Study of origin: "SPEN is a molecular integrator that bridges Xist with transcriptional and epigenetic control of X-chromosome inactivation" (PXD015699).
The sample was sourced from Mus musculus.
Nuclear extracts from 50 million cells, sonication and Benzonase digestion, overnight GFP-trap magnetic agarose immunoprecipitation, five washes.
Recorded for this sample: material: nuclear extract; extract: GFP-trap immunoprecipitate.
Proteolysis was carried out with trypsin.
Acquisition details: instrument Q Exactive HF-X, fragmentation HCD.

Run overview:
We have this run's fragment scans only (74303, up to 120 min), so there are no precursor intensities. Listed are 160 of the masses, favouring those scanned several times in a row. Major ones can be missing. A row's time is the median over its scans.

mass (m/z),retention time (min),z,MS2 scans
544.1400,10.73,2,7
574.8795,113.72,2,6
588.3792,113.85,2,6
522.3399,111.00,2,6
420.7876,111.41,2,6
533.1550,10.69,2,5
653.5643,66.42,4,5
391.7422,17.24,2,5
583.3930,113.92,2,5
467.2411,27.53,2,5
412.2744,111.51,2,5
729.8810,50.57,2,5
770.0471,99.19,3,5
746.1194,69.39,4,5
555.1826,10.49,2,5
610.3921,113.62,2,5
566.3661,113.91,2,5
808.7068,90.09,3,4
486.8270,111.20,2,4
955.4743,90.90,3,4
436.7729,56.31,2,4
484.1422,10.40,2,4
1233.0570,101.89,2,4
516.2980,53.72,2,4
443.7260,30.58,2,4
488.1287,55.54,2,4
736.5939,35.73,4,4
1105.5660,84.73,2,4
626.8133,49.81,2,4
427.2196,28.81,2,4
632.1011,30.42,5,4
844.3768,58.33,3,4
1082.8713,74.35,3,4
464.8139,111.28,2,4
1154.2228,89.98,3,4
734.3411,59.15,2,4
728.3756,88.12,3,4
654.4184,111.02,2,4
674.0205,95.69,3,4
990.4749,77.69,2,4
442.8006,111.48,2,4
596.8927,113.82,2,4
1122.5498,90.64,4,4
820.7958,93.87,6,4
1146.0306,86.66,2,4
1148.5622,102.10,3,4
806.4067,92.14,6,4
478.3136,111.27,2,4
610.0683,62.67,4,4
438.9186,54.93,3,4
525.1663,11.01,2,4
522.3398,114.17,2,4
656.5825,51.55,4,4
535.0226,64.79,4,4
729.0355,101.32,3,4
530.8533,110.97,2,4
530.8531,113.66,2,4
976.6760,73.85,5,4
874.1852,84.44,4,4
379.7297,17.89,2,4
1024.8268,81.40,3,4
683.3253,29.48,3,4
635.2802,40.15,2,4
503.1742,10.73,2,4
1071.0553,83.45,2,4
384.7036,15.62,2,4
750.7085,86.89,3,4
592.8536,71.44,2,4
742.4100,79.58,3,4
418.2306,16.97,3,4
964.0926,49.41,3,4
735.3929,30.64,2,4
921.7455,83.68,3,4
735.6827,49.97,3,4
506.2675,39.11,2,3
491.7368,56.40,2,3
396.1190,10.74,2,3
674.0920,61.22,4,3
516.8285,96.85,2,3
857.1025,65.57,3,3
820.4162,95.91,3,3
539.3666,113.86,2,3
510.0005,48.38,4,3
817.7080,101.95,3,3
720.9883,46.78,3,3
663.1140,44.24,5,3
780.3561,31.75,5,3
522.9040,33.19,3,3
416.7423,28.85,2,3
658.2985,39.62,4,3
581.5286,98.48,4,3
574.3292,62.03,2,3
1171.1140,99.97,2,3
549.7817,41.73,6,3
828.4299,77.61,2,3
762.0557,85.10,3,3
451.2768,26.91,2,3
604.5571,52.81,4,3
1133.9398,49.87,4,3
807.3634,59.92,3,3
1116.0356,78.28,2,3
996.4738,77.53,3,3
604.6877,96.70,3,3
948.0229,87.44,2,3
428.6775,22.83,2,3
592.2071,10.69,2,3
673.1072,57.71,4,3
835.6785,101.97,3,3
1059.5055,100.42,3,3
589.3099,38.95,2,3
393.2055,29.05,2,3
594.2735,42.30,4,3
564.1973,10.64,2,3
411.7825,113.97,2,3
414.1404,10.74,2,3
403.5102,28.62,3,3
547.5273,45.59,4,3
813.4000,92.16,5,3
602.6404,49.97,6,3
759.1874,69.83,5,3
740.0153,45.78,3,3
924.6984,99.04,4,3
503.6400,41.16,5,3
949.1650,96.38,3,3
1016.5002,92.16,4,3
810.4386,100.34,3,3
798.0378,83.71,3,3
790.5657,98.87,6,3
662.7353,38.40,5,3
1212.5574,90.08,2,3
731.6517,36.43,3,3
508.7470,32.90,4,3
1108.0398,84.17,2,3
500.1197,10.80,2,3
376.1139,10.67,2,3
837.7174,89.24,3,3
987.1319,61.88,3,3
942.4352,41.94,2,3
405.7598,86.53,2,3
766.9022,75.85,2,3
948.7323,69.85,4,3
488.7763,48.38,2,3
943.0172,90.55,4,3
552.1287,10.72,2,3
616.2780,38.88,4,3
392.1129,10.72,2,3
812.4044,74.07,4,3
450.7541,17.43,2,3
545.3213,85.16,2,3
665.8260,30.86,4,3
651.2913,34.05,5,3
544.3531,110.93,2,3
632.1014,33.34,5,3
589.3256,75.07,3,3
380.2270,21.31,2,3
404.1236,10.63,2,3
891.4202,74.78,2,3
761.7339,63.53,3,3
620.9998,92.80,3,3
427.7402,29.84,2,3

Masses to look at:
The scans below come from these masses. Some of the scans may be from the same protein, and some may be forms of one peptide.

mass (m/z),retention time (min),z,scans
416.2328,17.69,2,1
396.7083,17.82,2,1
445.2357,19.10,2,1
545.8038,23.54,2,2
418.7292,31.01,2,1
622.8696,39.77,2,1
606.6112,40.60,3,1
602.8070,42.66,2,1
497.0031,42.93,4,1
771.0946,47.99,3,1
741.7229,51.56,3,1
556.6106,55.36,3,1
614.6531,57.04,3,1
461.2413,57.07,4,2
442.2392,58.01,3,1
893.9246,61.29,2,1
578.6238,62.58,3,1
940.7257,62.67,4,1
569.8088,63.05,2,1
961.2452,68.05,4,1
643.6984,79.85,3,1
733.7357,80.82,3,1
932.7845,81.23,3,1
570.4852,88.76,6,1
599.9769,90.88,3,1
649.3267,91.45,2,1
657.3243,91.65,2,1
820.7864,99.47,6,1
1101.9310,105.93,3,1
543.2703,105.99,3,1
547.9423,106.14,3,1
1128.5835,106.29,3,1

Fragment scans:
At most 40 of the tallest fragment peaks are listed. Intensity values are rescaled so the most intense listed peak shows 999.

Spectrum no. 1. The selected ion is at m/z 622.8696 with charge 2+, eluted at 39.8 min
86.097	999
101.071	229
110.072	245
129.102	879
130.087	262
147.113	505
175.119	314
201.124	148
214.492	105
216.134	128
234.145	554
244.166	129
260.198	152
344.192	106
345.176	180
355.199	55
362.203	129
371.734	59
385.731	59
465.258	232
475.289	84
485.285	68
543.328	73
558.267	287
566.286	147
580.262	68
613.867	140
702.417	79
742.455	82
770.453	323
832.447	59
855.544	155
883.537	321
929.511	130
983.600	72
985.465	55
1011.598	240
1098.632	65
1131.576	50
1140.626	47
Annotated peaks: 147.113 -> y1 +K | 234.145 -> y2 +S | 362.203 -> y3 +Q | 475.289 -> y4 +L | 702.417 -> y7 +GGL | 543.328 -> b5 | 770.453 -> b8 +GGL | 385.731 -> b8^2 | 883.537 -> b9 +L | 1011.598 -> b10 +Q | 1098.632 -> b11 +S | 129.102 -> y1-18 | 130.087 -> y1-17 | 216.134 -> y2-18 | 344.192 -> y3-18 | 345.176 -> y3-17 | 983.600 -> y10-18 | 742.455 -> a8 | 855.544 -> a9 | 613.867 -> parent-18^2 | 201.124 -> SI internal | 86.097 -> immonium L/I | 101.071 -> immonium Q
Putative peptide: SRSIVGGLLQSK, 90%
From: Nuclear pore complex protein Nup98-Nup96 (Nup98, Q6PFD9)

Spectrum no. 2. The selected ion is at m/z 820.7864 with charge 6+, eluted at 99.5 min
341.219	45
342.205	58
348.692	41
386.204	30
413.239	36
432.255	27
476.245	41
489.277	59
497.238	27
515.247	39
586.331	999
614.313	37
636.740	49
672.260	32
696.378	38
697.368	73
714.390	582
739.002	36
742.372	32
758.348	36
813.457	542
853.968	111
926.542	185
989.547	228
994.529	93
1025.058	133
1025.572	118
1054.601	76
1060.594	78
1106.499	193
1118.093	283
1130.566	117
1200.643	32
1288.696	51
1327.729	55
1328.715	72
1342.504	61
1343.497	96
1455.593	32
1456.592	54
Annotated peaks: no ion series assigned
Putative peptide: no confident match

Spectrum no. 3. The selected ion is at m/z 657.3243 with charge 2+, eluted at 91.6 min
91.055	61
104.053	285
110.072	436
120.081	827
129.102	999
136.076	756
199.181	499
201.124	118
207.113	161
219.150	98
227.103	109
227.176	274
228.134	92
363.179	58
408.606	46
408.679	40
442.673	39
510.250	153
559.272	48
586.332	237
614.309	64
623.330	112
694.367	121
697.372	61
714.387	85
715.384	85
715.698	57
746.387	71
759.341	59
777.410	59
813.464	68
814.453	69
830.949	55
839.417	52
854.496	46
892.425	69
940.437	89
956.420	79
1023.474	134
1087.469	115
Annotated peaks: 363.179 -> y3 +MGR | 510.250 -> y4 +F | 623.330 -> y5 +L | 694.367 -> y6 +A | 940.437 -> y8 +DM | 1087.469 -> y9 +M[+15.9949] | 227.176 -> b2 +LL | 1023.474 -> y9-64 | 199.181 -> a2 | 104.053 -> immonium M | 120.081 -> immonium F
Putative peptide: LLM[+15.9949]DMALFMGR, 55% / LLMDM[+15.9949]ALFMGR, 45%
Too few site-determining ions to place the modification firmly.
From: Nuclear pore complex protein Nup98-Nup96 (Nup98, Q6PFD9)

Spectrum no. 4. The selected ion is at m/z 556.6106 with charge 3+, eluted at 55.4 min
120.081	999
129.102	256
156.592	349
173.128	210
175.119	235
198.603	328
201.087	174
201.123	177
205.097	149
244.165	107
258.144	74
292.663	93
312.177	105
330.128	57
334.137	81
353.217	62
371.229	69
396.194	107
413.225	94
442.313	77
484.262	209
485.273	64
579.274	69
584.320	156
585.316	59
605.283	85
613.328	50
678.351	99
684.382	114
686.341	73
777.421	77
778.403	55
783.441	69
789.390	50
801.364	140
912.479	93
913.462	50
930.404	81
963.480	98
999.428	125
Annotated peaks: no ion series assigned
Putative peptide: no confident match

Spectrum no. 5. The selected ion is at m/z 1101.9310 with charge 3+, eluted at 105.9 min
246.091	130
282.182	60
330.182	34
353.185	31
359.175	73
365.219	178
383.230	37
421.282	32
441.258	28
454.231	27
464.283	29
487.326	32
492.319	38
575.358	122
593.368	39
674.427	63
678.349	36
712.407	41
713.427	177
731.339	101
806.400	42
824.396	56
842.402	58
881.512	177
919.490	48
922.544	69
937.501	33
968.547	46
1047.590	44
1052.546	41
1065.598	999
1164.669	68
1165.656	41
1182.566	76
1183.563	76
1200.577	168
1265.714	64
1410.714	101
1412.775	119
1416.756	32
Annotated peaks: 487.326 -> y4 | 713.427 -> y6 +PE | 881.512 -> y8 +PA | 441.258 -> y8^2 | 968.547 -> y9 +S | 1065.598 -> y10 +P | 1164.669 -> y11 +V | 1265.714 -> y12 +T | 1412.775 -> y13 +F | 246.091 -> b2 +MN | 359.175 -> b3 +I | 731.339 -> b7 | 1200.577 -> b11 | 1410.714 -> b13 +PL | 1047.590 -> y10-18 | 1182.566 -> b11-18 | 1183.563 -> b11-17 | 282.182 -> PLA internal | 353.185 -> PSPA internal | 383.230 -> PLAT internal | 421.282 -> PLPL internal | 454.231 -> PEVQ internal | 492.319 -> PLPLA internal | 593.368 -> PLPLAT internal
Putative peptide: MNIPSTSPWSVPLPLATVFTVPSPAPEVQLK, 90%
From: Nuclear pore complex protein Nup98-Nup96 (Nup98, Q6PFD9)

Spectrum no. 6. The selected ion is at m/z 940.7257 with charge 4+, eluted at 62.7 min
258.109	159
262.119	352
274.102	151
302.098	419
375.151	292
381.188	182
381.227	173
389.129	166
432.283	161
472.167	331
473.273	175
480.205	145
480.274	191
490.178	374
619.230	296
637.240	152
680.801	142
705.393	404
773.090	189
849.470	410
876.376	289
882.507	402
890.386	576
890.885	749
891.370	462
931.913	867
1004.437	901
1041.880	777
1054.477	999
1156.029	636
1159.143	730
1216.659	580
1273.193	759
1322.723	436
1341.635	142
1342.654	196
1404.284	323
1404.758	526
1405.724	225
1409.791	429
Annotated peaks: 432.283 -> y4 | 1409.791 -> y14 | 705.393 -> y14^2 | 1159.143 -> y23^2 | 773.090 -> y23^3 | 1216.659 -> y24^2 +D | 1273.193 -> y25^2 +L | 1322.723 -> y26^2 +V | 1041.880 -> y30^3 | 375.151 -> b4 | 490.178 -> b5 +D | 637.240 -> b6 +F | 891.370 -> b17^2 | 472.167 -> b5-18 | 619.230 -> b6-18 | 274.102 -> SAD internal | 302.098 -> ADD internal | 389.129 -> SADD internal
Putative peptide: TSADDFSTQYVLDGSGHILSQKPSHLGQGTTVTALK, 90%
From: PMS1 homolog 1, mismatch repair system component (Pms1, Q8K119)

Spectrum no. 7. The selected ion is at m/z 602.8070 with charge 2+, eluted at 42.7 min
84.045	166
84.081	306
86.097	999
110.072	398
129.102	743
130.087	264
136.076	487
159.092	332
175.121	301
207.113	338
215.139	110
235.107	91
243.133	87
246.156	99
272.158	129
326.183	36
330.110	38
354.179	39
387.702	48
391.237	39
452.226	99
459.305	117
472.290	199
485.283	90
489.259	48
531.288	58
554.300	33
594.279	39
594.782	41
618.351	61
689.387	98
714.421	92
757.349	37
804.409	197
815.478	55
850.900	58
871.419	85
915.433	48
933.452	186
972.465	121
Annotated peaks: 618.351 -> y5 | 689.387 -> y6 +A | 804.409 -> y7 +D | 933.452 -> y8 +E | 272.158 -> b3 +TGL | 129.102 -> y1-18 | 130.087 -> y1-17 | 915.433 -> y8-18 | 84.045 -> immonium E-18 | 84.081 -> immonium K-17 | 86.097 -> immonium L/I
Putative peptide: TGLEDATEQIK, 90%
From: PMS1 homolog 1, mismatch repair system component (Pms1, Q8K119)
Further peaks fit a co-eluting peptide: AYTSETYLMK (2+, m/z 603.79): 235.107 -> b2 | 391.237 -> y3 | 554.300 -> y4 | 871.419 -> y7 | 972.465 -> y8

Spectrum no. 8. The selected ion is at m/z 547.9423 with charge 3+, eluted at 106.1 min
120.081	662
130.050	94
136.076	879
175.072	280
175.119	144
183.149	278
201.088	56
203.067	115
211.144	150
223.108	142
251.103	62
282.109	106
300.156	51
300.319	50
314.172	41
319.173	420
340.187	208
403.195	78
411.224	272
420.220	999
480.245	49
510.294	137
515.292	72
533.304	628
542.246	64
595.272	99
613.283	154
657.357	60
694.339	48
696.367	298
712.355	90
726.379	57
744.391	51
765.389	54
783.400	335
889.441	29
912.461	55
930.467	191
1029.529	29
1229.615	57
Annotated peaks: no ion series assigned
Putative peptide: no reliable match

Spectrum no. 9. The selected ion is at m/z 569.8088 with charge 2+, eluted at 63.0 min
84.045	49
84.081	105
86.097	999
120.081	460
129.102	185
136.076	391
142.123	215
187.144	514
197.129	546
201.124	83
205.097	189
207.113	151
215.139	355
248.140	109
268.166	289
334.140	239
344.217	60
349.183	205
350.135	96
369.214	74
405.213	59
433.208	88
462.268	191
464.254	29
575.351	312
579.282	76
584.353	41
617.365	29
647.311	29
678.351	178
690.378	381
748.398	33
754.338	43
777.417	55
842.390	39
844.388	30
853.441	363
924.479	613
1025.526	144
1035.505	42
Annotated peaks: 349.183 -> y3 +SSR | 462.268 -> y4 +I | 575.351 -> y5 +L | 690.378 -> y6 +D | 853.441 -> y7 +Y | 924.479 -> y8 +A | 1025.526 -> y9 +T | 215.139 -> b2 +LT | 197.129 -> b2-18 | 268.166 -> b3-18 | 187.144 -> a2 | 201.124 -> IS internal | 350.135 -> AYD internal | 86.097 -> immonium L/I | 136.076 -> immonium Y
Putative peptide: LTAYDLISSR, 99%
From: PMS1 homolog 1, mismatch repair system component (Pms1, Q8K119)

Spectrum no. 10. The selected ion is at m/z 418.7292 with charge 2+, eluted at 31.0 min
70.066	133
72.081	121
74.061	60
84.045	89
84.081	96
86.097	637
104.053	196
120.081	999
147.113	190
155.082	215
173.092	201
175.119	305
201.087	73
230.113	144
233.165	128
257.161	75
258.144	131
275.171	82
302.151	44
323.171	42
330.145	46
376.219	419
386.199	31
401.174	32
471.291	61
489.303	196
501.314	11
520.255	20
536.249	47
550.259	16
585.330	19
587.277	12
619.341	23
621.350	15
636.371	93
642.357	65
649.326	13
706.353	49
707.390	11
Annotated peaks: 147.113 -> y1 +K | 275.171 -> y2 +Q | 376.219 -> y3 +T | 489.303 -> y4 +L | 636.371 -> y5 +F | 201.087 -> b2 +EA | 257.161 -> y2-18 | 258.144 -> y2-17 | 471.291 -> y4-18 | 619.341 -> y5-17 | 330.145 -> b3-18 | 173.092 -> a2 | 230.113 -> TQ internal | 74.061 -> immonium T | 84.045 -> immonium E-18 | 84.081 -> immonium K-17 | 86.097 -> immonium L/I | 120.081 -> immonium F
Putative peptide: EAFLTQK, 98%
From: Nuclear pore complex protein Nup98-Nup96 (Nup98, Q6PFD9) (or a close relative)

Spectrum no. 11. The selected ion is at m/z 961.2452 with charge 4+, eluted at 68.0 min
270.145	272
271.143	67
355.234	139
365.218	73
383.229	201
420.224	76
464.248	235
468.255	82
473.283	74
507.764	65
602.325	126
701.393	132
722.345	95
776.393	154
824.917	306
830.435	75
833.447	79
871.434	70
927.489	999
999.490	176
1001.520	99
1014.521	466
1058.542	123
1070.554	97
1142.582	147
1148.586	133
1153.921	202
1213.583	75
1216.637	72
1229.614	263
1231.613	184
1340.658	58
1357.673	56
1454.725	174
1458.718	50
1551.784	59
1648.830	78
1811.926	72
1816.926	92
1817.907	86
Annotated peaks: 473.283 -> y4 | 602.325 -> y5 +E | 701.393 -> y6 +V | 830.435 -> y7 +E | 927.489 -> y8 +P | 464.248 -> y8^2 | 1014.521 -> y9 +S | 507.764 -> y9^2 | 1142.582 -> y10 +Q | 1229.614 -> y11 +S | 1357.673 -> y12 +Q | 1454.725 -> y13 +P | 1551.784 -> y14 +P | 776.393 -> y14^2 | 1648.830 -> y15 +P | 824.917 -> y15^2 | 1816.926 -> y17 +PA | 1001.520 -> y19^2 +GK | 1058.542 -> y20^2 +N | 1153.921 -> y33^3 | 270.145 -> b3 +TAP | 383.229 -> b4 +L | 833.447 -> b9 | 365.218 -> b4-18 | 355.234 -> a4 | 420.224 -> PPPQ internal
Putative peptide: TAPLPPAGQATTFQMTLNGKPAPPPQSQSPEVEQLGR, 99%
From: Nuclear pore complex protein Nup98-Nup96 (Nup98, Q6PFD9)

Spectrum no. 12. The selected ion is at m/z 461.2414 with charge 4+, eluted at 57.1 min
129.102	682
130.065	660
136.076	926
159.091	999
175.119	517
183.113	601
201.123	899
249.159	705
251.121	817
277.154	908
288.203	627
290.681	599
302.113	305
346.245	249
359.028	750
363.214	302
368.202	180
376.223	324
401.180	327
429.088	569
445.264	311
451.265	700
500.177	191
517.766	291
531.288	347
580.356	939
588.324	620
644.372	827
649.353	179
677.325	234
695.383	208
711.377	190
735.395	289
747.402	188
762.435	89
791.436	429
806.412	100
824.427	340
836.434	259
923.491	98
Annotated peaks: 346.245 -> y3 +KAK | 580.356 -> y5 +PH | 290.681 -> y5^2 | 695.383 -> y6 +D | 824.427 -> y7 +E | 923.491 -> y8 +V | 277.154 -> b2 +LY | 376.223 -> b3 +V | 677.325 -> b5 +WD | 129.102 -> y1-18 | 201.123 -> y2-17 | 806.412 -> y7-18 | 517.766 -> y9-18^2 | 249.159 -> a2 | 302.113 -> WD internal | 363.214 -> PHK internal | 401.180 -> VWD internal | 136.076 -> immonium Y | 159.091 -> immonium W
Putative peptide: LYVWDLEVEDPHKAK, 99%
From: Polycomb protein EED (Eed, Q921E6)

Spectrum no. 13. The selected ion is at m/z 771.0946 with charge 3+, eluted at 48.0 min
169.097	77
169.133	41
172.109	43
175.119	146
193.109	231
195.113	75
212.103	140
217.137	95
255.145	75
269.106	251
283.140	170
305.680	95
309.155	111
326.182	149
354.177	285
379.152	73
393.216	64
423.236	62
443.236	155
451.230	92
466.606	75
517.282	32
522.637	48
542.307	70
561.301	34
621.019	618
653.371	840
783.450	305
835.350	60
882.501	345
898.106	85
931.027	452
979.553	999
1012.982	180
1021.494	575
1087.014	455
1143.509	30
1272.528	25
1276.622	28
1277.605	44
Annotated peaks: 175.119 -> y1 +R | 172.109 -> y3^2 +AP | 783.450 -> y16^2 | 882.501 -> y18^2 +PT | 931.027 -> y19^2 +P | 979.553 -> y20^2 +P | 212.103 -> b3 +GGP | 283.140 -> b4 +A | 354.177 -> b5 +A | 451.230 -> b6 +P | 255.145 -> y2-17 | 326.182 -> y3-17 | 423.236 -> a6 | 169.097 -> PA internal | 195.113 -> PP internal | 393.216 -> PPPT internal | 561.301 -> PPPTPA internal
Putative peptide: GGPAAPPPTPAPPPAPVAAPTRAPR, 90%
From: Sterile alpha motif domain-containing protein 1 (Samd1, D3YXK1)

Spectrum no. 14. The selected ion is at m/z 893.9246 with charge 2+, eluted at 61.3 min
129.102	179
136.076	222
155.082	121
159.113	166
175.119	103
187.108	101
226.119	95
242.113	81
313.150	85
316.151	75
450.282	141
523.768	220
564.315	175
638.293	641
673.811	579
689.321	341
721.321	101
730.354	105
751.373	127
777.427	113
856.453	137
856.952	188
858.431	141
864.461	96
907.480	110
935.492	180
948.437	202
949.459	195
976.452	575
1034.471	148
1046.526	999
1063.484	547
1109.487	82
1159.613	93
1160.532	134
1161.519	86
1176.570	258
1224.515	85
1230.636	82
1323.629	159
Annotated peaks: 175.119 -> y1 +R | 976.452 -> y9 | 1063.484 -> y10 +S | 1176.570 -> y11 +L | 1323.629 -> y12 +F
Putative peptide: FASGTFLSPSASVQECR, 90%
From: Nuclear pore complex protein Nup98-Nup96 (Nup98, Q6PFD9)

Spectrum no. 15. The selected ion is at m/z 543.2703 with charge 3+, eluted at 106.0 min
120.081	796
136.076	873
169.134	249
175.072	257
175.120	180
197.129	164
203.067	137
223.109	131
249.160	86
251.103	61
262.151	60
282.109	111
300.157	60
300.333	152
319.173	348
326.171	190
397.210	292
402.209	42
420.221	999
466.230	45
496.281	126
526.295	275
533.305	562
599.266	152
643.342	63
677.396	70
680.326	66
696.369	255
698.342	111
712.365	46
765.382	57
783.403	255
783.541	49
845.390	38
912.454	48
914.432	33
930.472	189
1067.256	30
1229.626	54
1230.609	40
Annotated peaks: 175.120 -> y1 +R | 262.151 -> y2 +S | 319.173 -> y3 +G | 420.221 -> y4 +T | 533.305 -> y5 +L | 696.369 -> y6 +Y | 783.403 -> y7 +S | 930.472 -> y8 +F | 1229.626 -> y11 +EAV | 203.067 -> b2 +DS | 599.266 -> b6 | 698.342 -> b7 +V | 402.209 -> y4-18 | 912.454 -> y8-18 | 282.109 -> b3-18 | 680.326 -> b7-18 | 914.432 -> b9-18 | 175.072 -> a2 | 169.134 -> PV-28 internal | 197.129 -> PV internal | 223.109 -> SY-28 internal | 251.103 -> SY internal | 300.157 -> VEA internal | 326.171 -> PVE internal | 397.210 -> PVEA internal | 496.281 -> PVEAV internal | 643.342 -> PVEAVF internal | 120.081 -> immonium F | 136.076 -> immonium Y
Putative peptide: DSPVEAVFSYLTGSR, 99%
From: Nuclear pore complex protein Nup98-Nup96 (Nup98, Q6PFD9)

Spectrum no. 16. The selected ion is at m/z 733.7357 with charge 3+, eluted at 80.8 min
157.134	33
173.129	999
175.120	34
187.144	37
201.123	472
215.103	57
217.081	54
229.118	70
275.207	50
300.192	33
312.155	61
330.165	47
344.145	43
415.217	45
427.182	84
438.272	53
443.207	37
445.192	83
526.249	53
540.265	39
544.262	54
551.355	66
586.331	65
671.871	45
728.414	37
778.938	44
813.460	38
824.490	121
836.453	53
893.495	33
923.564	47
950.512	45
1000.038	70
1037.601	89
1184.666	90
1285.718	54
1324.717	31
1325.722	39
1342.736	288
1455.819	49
Annotated peaks: 275.207 -> y2 +KK | 438.272 -> y3 +Y | 551.355 -> y4 +L | 824.490 -> y7 +SSV | 923.564 -> y8 +V | 1037.601 -> y9 +N | 1184.666 -> y10 +F | 1285.718 -> y11 +T | 1342.736 -> y12 +G | 671.871 -> y12^2 | 1455.819 -> y13 +I | 728.414 -> y13^2 | 778.938 -> y14^2 +T | 836.453 -> y15^2 +D | 950.512 -> y17^2 +DI | 1000.038 -> y18^2 +V | 201.123 -> b2 +TV | 300.192 -> b3 +V | 415.217 -> b4 +D | 1324.717 -> y12-18 | 1325.722 -> y12-17 | 173.129 -> a2 | 215.103 -> VD internal | 217.081 -> DT internal | 229.118 -> DI internal | 312.155 -> IDT-18 internal | 330.165 -> IDT internal | 344.145 -> DID internal | 445.192 -> DIDT internal
Putative peptide: TVVDIDTIGTFNVSSVLYKK, 99%
From: Peroxisomal 2,4-dienoyl-CoA reductase [(3E)-enoyl-CoA-producing] (Decr2, Q9WV68)

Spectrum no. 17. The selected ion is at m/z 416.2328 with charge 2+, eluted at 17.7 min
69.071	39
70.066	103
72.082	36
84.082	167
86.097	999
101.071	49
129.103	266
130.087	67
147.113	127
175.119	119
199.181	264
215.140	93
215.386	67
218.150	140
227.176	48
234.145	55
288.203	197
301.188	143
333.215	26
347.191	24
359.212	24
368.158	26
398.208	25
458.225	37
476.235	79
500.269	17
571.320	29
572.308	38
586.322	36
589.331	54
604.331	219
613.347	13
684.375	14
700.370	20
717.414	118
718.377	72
Annotated peaks: no ion series assigned
Putative peptide: not identified

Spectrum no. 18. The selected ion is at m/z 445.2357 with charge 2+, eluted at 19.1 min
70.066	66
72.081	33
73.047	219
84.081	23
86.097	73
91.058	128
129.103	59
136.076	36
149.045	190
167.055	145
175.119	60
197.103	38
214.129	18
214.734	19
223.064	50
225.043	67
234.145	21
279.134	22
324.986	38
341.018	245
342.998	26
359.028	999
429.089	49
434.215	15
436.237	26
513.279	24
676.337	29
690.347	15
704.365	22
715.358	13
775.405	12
Annotated peaks: 175.119 -> y1 +R | 513.279 -> y5 | 676.337 -> y6 +Y | 214.129 -> b2 +GR | 434.215 -> b4 +YG | 715.358 -> b7 +PPS | 197.103 -> b2-17 | 436.237 -> parent-18^2 | 70.066 -> immonium P | 136.076 -> immonium Y
Putative peptide: GRYGPPSR, 90%
From: Serine/arginine-rich splicing factor 1 (Srsf1, Q6PDM2)

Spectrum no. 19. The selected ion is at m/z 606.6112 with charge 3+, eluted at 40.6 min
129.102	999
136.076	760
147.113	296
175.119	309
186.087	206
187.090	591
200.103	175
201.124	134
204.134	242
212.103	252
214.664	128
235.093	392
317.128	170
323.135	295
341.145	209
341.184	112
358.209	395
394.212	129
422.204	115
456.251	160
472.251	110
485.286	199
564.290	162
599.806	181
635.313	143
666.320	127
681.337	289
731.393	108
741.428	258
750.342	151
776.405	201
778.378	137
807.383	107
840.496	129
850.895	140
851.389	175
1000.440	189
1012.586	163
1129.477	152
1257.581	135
Annotated peaks: 147.113 -> y1 +K | 358.209 -> y3 +PN | 472.251 -> y4 +N | 635.313 -> y5 +Y | 750.342 -> y6 +D | 1000.440 -> y8 +SY | 1129.477 -> y9 +E | 1257.581 -> y10 +K | 778.378 -> y13^2 +NAI | 129.102 -> y1-18 | 341.184 -> y3-17 | 235.093 -> a2 | 317.128 -> MNA internal | 136.076 -> immonium Y
Putative peptide: MMNAIKESYDYNPNK, 99%
From: Polycomb protein EED (Eed, Q921E6)

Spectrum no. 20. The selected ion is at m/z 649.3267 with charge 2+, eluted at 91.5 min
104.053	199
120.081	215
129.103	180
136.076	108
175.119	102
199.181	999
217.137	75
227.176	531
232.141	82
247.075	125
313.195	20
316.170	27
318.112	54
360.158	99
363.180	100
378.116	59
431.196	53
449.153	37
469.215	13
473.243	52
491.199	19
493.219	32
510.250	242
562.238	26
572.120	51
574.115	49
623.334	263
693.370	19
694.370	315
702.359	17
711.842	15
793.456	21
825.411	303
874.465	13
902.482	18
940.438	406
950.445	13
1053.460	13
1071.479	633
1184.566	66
Annotated peaks: 175.119 -> y1 +R | 232.141 -> y2 +G | 363.180 -> y3 +M | 510.250 -> y4 +F | 623.334 -> y5 +L | 694.370 -> y6 +A | 825.411 -> y7 +M | 940.438 -> y8 +D | 1071.479 -> y9 +M | 1184.566 -> y10 +L | 227.176 -> b2 +LL | 473.243 -> b4 +MD | 493.219 -> y4-17 | 1053.460 -> y9-18 | 199.181 -> a2 | 247.075 -> MD internal | 316.170 -> MAL internal | 318.112 -> DMA internal | 360.158 -> LMD internal | 378.116 -> MDM internal | 431.196 -> DMAL internal | 449.153 -> MDMA internal | 491.199 -> LMDM internal | 104.053 -> immonium M | 120.081 -> immonium F
Putative peptide: LLMDMALFMGR, 99%
From: Nuclear pore complex protein Nup98-Nup96 (Nup98, Q6PFD9)

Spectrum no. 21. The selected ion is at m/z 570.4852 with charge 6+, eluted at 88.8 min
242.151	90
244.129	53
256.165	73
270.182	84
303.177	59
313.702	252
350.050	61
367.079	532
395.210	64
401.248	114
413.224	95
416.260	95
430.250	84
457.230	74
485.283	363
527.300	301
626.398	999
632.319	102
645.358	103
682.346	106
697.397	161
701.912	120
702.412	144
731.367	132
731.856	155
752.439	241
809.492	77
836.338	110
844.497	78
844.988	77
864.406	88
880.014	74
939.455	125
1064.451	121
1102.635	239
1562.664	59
Annotated peaks: 303.177 -> y2 +QR | 416.260 -> y3 +L | 626.398 -> y5 +PL | 313.702 -> y5^2 | 1102.635 -> y9 | 701.912 -> y12^2 +TAK | 752.439 -> y13^2 +T | 844.497 -> y15^2 +AL | 880.014 -> y16^2 +A | 836.338 -> b7 | 1064.451 -> b9 +LD | 731.367 -> b13^2 | 242.151 -> LQ internal | 244.129 -> DK internal | 256.165 -> AAL internal | 270.182 -> VVA internal | 702.412 -> y12^2+i
Putative peptide: AYKQDDDLDKVVAVVAALTTAKPEHLPLLQR, 90%
From: Regulator of telomere elongation helicase 1 (Rtel1, Q0VGM9)

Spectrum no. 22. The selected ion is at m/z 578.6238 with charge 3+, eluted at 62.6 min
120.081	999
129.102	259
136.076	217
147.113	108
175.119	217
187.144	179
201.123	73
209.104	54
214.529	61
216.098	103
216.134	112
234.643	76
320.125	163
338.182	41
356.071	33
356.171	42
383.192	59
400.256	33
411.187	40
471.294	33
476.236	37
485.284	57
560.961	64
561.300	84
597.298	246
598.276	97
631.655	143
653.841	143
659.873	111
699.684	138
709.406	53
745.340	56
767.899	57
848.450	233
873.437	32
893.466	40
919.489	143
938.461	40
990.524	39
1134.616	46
Annotated peaks: no ion series assigned
Putative peptide: no confident match

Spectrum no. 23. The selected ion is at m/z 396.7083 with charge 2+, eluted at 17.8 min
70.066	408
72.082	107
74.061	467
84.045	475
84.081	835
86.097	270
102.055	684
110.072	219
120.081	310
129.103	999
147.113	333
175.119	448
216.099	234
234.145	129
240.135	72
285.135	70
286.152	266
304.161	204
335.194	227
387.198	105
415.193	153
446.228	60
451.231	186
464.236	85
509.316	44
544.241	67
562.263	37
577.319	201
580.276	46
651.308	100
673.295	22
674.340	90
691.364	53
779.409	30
Annotated peaks: 147.113 -> y1 +K | 234.145 -> y2 +S | 335.194 -> y3 +T | 464.236 -> y4 +E | 577.319 -> y5 +L | 691.364 -> y6 +N | 216.099 -> b2 +TN | 129.103 -> y1-18 | 446.228 -> y4-18 | 674.340 -> y6-17 | 74.061 -> a1 | 84.045 -> immonium E-18 | 84.081 -> immonium K-17 | 86.097 -> immonium L/I | 102.055 -> immonium E
Putative peptide: TNLETSK, 99%
From: Non-structural maintenance of chromosomes element 3 homolog (Nsmce3, Q9CPR8)

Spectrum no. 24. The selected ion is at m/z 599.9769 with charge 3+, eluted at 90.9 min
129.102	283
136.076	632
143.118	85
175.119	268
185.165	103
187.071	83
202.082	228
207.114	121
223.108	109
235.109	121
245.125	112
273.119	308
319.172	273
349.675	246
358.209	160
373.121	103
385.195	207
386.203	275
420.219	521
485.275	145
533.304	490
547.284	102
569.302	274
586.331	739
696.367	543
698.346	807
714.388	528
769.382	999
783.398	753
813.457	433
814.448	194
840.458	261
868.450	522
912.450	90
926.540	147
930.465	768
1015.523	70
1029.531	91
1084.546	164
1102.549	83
Relative to scan 15, this peptide measures about 170.12 Da heavier. The peaks in common include that scan's y1, y3, y4, y5, y6, y7 and y8. Shifted by that mass: scan 15's b6 to 769.382 (b7 here), b7 to 868.450 (b8 here).
Annotated peaks: 175.119 -> y1 +R | 319.172 -> y3 +GS | 420.219 -> y4 +T | 533.304 -> y5 +L | 696.367 -> y6 +Y | 783.398 -> y7 +S | 930.465 -> y8 +F | 1029.531 -> y9 +V | 569.302 -> b5 | 698.346 -> b6 +E | 349.675 -> b6^2 | 769.382 -> b7 +A | 385.195 -> b7^2 | 868.450 -> b8 +V | 1015.523 -> b9 +F | 1102.549 -> b10 +S | 245.125 -> y2-17 | 912.450 -> y8-18 | 1084.546 -> b10-18 | 840.458 -> a8 | 207.114 -> FS-28 internal | 235.109 -> FS internal | 136.076 -> immonium Y
Putative peptide: R[+14.0157]DSPVEAVFSYLTGSR, 65% / RD[+14.0157]SPVEAVFSYLTGSR, 20%
Too few site-determining ions to place the modification firmly.
From: Nuclear pore complex protein Nup98-Nup96 (Nup98, Q6PFD9)

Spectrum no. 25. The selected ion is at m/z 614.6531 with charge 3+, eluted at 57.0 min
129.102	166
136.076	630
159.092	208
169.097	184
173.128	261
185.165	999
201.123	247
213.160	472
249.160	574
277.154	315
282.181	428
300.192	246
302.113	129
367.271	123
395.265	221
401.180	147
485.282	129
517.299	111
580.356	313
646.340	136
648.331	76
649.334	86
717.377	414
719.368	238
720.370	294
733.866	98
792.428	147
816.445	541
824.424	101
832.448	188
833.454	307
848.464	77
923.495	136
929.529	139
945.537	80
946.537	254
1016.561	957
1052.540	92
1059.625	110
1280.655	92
The same neutral mass as scan 12, in a different charge state and at about the same time. The peaks in common include scan 12's b2, y5, y7 and y8.
Annotated peaks: 580.356 -> y5 | 824.424 -> y7 +ED | 923.495 -> y8 +V | 1052.540 -> y9 +E | 1280.655 -> y11 +DL | 733.866 -> y12^2 +W | 277.154 -> b2 +LY | 129.102 -> y1-18 | 201.123 -> y2-17 | 249.160 -> a2 | 401.180 -> VWD internal | 136.076 -> immonium Y | 159.092 -> immonium W
Putative peptide: LYVWDLEVEDPHKAK, 99%
From: Polycomb protein EED (Eed, Q921E6)
Further peaks fit a co-eluting peptide: APILIATDVASR (2+, m/z 613.86): 169.097 -> b2 | 282.181 -> b3 | 395.265 -> b4 | 648.331 -> y6 | 719.368 -> y7 | 832.448 -> y8 | 945.537 -> y9

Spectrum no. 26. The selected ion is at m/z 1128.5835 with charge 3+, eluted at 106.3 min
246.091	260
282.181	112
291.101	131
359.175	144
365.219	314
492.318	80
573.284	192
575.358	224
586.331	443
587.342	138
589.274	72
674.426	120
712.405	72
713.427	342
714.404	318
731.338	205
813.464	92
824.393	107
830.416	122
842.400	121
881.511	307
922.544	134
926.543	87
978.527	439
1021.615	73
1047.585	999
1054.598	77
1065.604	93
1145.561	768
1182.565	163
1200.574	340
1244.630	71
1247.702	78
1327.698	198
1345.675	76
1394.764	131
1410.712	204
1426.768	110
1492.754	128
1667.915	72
Relative to scan 5, the neutral mass is about 79.96 Da heavier. Recurring here: scan 5's b2, b3, b7, b11, b13, y6 and y8. Moved by the same mass: that scan's y10 to 1145.561, y11 to 1244.630, y12 to 1345.675, y13 to 1492.754.
Annotated peaks: 713.427 -> y6 | 881.511 -> y8 +PA | 1145.561 -> y10 +PS[+79.9663] | 573.284 -> y10^2 | 1244.630 -> y11 +V | 1345.675 -> y12 +T | 1492.754 -> y13 +F | 246.091 -> b2 +MN | 359.175 -> b3 +I | 731.338 -> b7 | 1200.574 -> b11 | 1410.712 -> b13 +PL | 1047.585 -> y10-98 | 1247.702 -> y12-98 | 1394.764 -> y13-98 | 1182.565 -> b11-18 | 282.181 -> PLA internal | 492.318 -> PLPLA internal
Putative peptide: MNIPSTSPWSVPLPLATVFTVPS[+79.9663]PAPEVQLK, 90%
From: Nuclear pore complex protein Nup98-Nup96 (Nup98, Q6PFD9)

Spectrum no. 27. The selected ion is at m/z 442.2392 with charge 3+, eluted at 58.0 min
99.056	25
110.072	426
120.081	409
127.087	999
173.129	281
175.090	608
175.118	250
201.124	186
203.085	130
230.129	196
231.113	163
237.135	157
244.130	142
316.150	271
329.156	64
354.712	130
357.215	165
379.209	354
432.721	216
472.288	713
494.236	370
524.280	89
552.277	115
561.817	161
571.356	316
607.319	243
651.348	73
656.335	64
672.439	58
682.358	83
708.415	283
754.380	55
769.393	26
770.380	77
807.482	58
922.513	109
Annotated peaks: 175.118 -> y1 +R | 472.288 -> y4 +PSL | 571.356 -> y5 +V | 708.415 -> y6 +H | 354.712 -> y6^2 | 807.482 -> y7 +V | 922.513 -> y8 +D | 561.817 -> y10^2 +SL | 203.085 -> b2 +AM | 175.090 -> a2 | 316.150 -> SLD internal | 110.072 -> immonium H
Putative peptide: AMSLDVHVPSLR, 99%
From: Regulator of telomere elongation helicase 1 (Rtel1, Q0VGM9)

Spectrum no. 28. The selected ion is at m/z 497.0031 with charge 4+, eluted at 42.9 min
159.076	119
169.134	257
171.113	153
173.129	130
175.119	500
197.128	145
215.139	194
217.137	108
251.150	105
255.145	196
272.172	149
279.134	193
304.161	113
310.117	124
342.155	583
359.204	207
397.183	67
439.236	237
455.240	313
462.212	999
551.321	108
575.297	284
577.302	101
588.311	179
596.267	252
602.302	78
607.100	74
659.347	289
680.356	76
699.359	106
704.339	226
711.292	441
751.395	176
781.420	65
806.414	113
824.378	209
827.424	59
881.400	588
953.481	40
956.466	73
Annotated peaks: 175.119 -> y1 +R | 272.172 -> y2 +P | 359.204 -> y3 +S | 462.212 -> y4 +C | 575.297 -> y5 +I | 704.339 -> y6 +E | 342.155 -> b3 +FGH | 455.240 -> b4 +I | 953.481 -> b9 | 577.302 -> b11^2 +TV | 255.145 -> y2-17 | 251.150 -> HI internal
Putative peptide: FGHIPSKGETVQEICSPR, 99%
From: Nuclear pore complex protein Nup98-Nup96 (Nup98, Q6PFD9)

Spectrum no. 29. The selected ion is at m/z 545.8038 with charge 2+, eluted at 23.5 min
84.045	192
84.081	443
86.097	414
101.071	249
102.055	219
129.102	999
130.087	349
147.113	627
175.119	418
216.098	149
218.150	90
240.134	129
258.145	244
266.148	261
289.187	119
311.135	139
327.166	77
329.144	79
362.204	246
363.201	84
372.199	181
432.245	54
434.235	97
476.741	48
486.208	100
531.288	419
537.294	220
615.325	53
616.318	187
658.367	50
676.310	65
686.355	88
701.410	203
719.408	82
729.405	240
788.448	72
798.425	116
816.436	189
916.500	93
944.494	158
Annotated peaks: 147.113 -> y1 +K | 362.204 -> y3 +SQ | 719.408 -> y6 +PFI | 216.098 -> b2 +TN | 372.199 -> b3 +R | 616.318 -> b5 +PF | 729.405 -> b6 +I | 816.436 -> b7 +S | 944.494 -> b8 +Q | 129.102 -> y1-18 | 130.087 -> y1-17 | 258.145 -> y2-17 | 798.425 -> b7-18 | 701.410 -> a6 | 916.500 -> a8 | 537.294 -> parent-17^2 | 84.045 -> immonium Q-17 | 84.081 -> immonium K-17 | 86.097 -> immonium L/I | 101.071 -> immonium Q
Putative peptide: TNRPFISQK, 99%
From: Polycomb protein EED (Eed, Q921E6)

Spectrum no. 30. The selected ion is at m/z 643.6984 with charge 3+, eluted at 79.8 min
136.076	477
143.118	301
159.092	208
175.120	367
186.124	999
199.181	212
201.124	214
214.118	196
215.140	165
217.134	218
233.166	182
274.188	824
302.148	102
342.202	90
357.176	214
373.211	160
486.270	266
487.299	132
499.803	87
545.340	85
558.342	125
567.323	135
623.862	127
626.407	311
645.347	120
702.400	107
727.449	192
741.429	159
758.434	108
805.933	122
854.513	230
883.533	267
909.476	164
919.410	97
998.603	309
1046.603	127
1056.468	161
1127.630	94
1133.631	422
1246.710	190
Annotated peaks: 175.120 -> y1 +R | 274.188 -> y2 +V | 486.270 -> y4 +PD | 727.449 -> y6 +LK | 883.533 -> y8 +GV | 1046.603 -> y9 +Y | 1133.631 -> y10 +S | 567.323 -> y10^2 | 1246.710 -> y11 +I | 623.862 -> y11^2 | 214.118 -> b2 +NV | 186.124 -> a2 | 201.124 -> IS internal | 342.202 -> DLL internal | 357.176 -> QDL internal | 136.076 -> immonium Y
Putative peptide: NVQDLLISYGVLKPDVR, 99%
From: PMS1 homolog 1, mismatch repair system component (Pms1, Q8K119)

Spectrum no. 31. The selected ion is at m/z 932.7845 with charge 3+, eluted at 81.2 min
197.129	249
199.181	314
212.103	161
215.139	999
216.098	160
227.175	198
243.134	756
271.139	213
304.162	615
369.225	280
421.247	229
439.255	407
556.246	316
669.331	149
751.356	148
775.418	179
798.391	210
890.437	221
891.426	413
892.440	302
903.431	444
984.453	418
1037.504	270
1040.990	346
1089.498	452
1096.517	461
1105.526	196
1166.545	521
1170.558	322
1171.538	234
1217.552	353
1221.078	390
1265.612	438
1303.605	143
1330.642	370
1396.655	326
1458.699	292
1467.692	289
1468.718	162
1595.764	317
Annotated peaks: 304.162 -> y2 +ER | 556.246 -> y4 +HD | 669.331 -> y5 +I | 903.431 -> y7 +SF | 1089.498 -> y9 +AD | 1217.552 -> y10 +Q | 1330.642 -> y11 +L | 1458.699 -> y12 +Q | 1595.764 -> y13 +H | 798.391 -> y13^2 | 891.426 -> y14^2 +W | 984.453 -> y16^2 +AD | 1040.990 -> y17^2 +L | 1170.558 -> y19^2 +MQ | 1221.078 -> y20^2 +T | 243.134 -> b2 +EL | 1096.517 -> y18-17^2 | 439.255 -> b4-18 | 215.139 -> a2 | 199.181 -> LL-28 internal | 227.175 -> LL internal
Putative peptide: ELLTMQLADWHQLQADSFIHDER, 99%
From: Nuclear pore complex protein Nup98-Nup96 (Nup98, Q6PFD9)
Further peaks fit a co-eluting peptide: NGVQAMVEFDSVQSAQR (2+, m/z 933.44): 271.139 -> b3 | 890.437 -> y8 | 1037.504 -> y9 | 1166.545 -> y10 | 1265.612 -> y11 | 1396.655 -> y12 | 1467.692 -> y13

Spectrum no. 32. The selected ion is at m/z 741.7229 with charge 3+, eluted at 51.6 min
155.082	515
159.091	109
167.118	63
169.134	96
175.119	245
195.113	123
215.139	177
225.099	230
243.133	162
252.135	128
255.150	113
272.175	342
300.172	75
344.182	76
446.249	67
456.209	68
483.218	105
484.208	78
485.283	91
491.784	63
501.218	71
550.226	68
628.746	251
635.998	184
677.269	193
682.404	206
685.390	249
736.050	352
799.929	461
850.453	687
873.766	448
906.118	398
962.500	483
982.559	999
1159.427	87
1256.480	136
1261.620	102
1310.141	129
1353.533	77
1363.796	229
Annotated peaks: 175.119 -> y1 +R | 799.929 -> y14^2 | 850.453 -> y15^2 +T | 962.500 -> y17^2 +SH | 300.172 -> b2 +WL | 272.175 -> a2 | 736.050 -> parent-17^3 | 501.218 -> IEEE internal | 159.091 -> immonium W
Putative peptide: WLSHTAAPQIEEEVSLTRR, 60%
From: Nuclear pore complex protein Nup98-Nup96 (Nup98, Q6PFD9), if the peptide is right

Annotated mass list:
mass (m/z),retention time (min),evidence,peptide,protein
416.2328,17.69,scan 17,no label,-
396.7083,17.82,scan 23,TNLETSK,Nsmce3
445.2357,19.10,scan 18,GRYGPPSR,Srsf1
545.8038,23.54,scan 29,TNRPFISQK,Eed
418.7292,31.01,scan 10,EAFLTQK,Nup98 (or a close relative)
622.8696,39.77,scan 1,SRSIVGGLLQSK,Nup98
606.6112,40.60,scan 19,MMNAIKESYDYNPNK,Eed
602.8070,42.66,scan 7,TGLEDATEQIK,Pms1
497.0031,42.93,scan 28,FGHIPSKGETVQEICSPR,Nup98
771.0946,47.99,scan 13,GGPAAPPPTPAPPPAPVAAPTRAPR,Samd1
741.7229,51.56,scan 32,WLSHTAAPQIEEEVSLTRR (uncertain),"Nup98, if the peptide is right"
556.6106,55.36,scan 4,no label,-
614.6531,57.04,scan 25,LYVWDLEVEDPHKAK,Eed
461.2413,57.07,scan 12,LYVWDLEVEDPHKAK,Eed
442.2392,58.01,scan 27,AMSLDVHVPSLR,Rtel1
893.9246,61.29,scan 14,FASGTFLSPSASVQECR,Nup98
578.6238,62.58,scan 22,no label,-
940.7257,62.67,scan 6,TSADDFSTQYVLDGSGHILSQKPSHLGQGTTVTALK,Pms1
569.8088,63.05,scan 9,LTAYDLISSR,Pms1
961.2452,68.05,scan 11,TAPLPPAGQATTFQMTLNGKPAPPPQSQSPEVEQLGR,Nup98
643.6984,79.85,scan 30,NVQDLLISYGVLKPDVR,Pms1
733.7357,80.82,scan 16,TVVDIDTIGTFNVSSVLYKK,Decr2
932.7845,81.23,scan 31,ELLTMQLADWHQLQADSFIHDER,Nup98
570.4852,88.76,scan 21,AYKQDDDLDKVVAVVAALTTAKPEHLPLLQR,Rtel1
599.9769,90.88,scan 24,R[+14.0157]DSPVEAVFSYLTGSR (site uncertain),Nup98
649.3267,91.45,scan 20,LLMDMALFMGR,Nup98
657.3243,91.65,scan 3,LLM[+15.9949]DMALFMGR (site uncertain),Nup98
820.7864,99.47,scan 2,no label,-
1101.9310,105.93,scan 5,MNIPSTSPWSVPLPLATVFTVPSPAPEVQLK,Nup98
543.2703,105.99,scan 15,DSPVEAVFSYLTGSR,Nup98
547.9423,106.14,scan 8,no label,-
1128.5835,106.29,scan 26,MNIPSTSPWSVPLPLATVFTVPS[+79.9663]PAPEVQLK,Nup98

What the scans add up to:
- Scans 1, 3, 5, 10, 11, 14, 15, 20, 24, 26, 28 and 31: 10 peptides of Nuclear pore complex protein Nup98-Nup96 (Nup98, Q6PFD9). These scans cover residues 906-942, 1012-1029, 1040-1068, 1076-1106, 1130-1140, 1326-1341, 1372-1394 and 1601-1607 of its 1816 residues. 1 of the peptides could also come from a close relative. Scan 32 may belong here too.
- Scans 6, 7, 9 and 30: 4 peptides of PMS1 homolog 1, mismatch repair system component (Pms1, Q8K119). These scans cover residues 112-147, 171-187, 547-556 and 583-593 of its 917 residues.
- Scans 12, 19, 25 and 29: 3 peptides of Polycomb protein EED (Eed, Q921E6). These scans cover residues 270-293 and 386-400 of its 441 residues.
- Scans 21 and 27: 2 peptides of Regulator of telomere elongation helicase 1 (Rtel1, Q0VGM9). These scans cover residues 790-801 and 1065-1095 of its 1203 residues.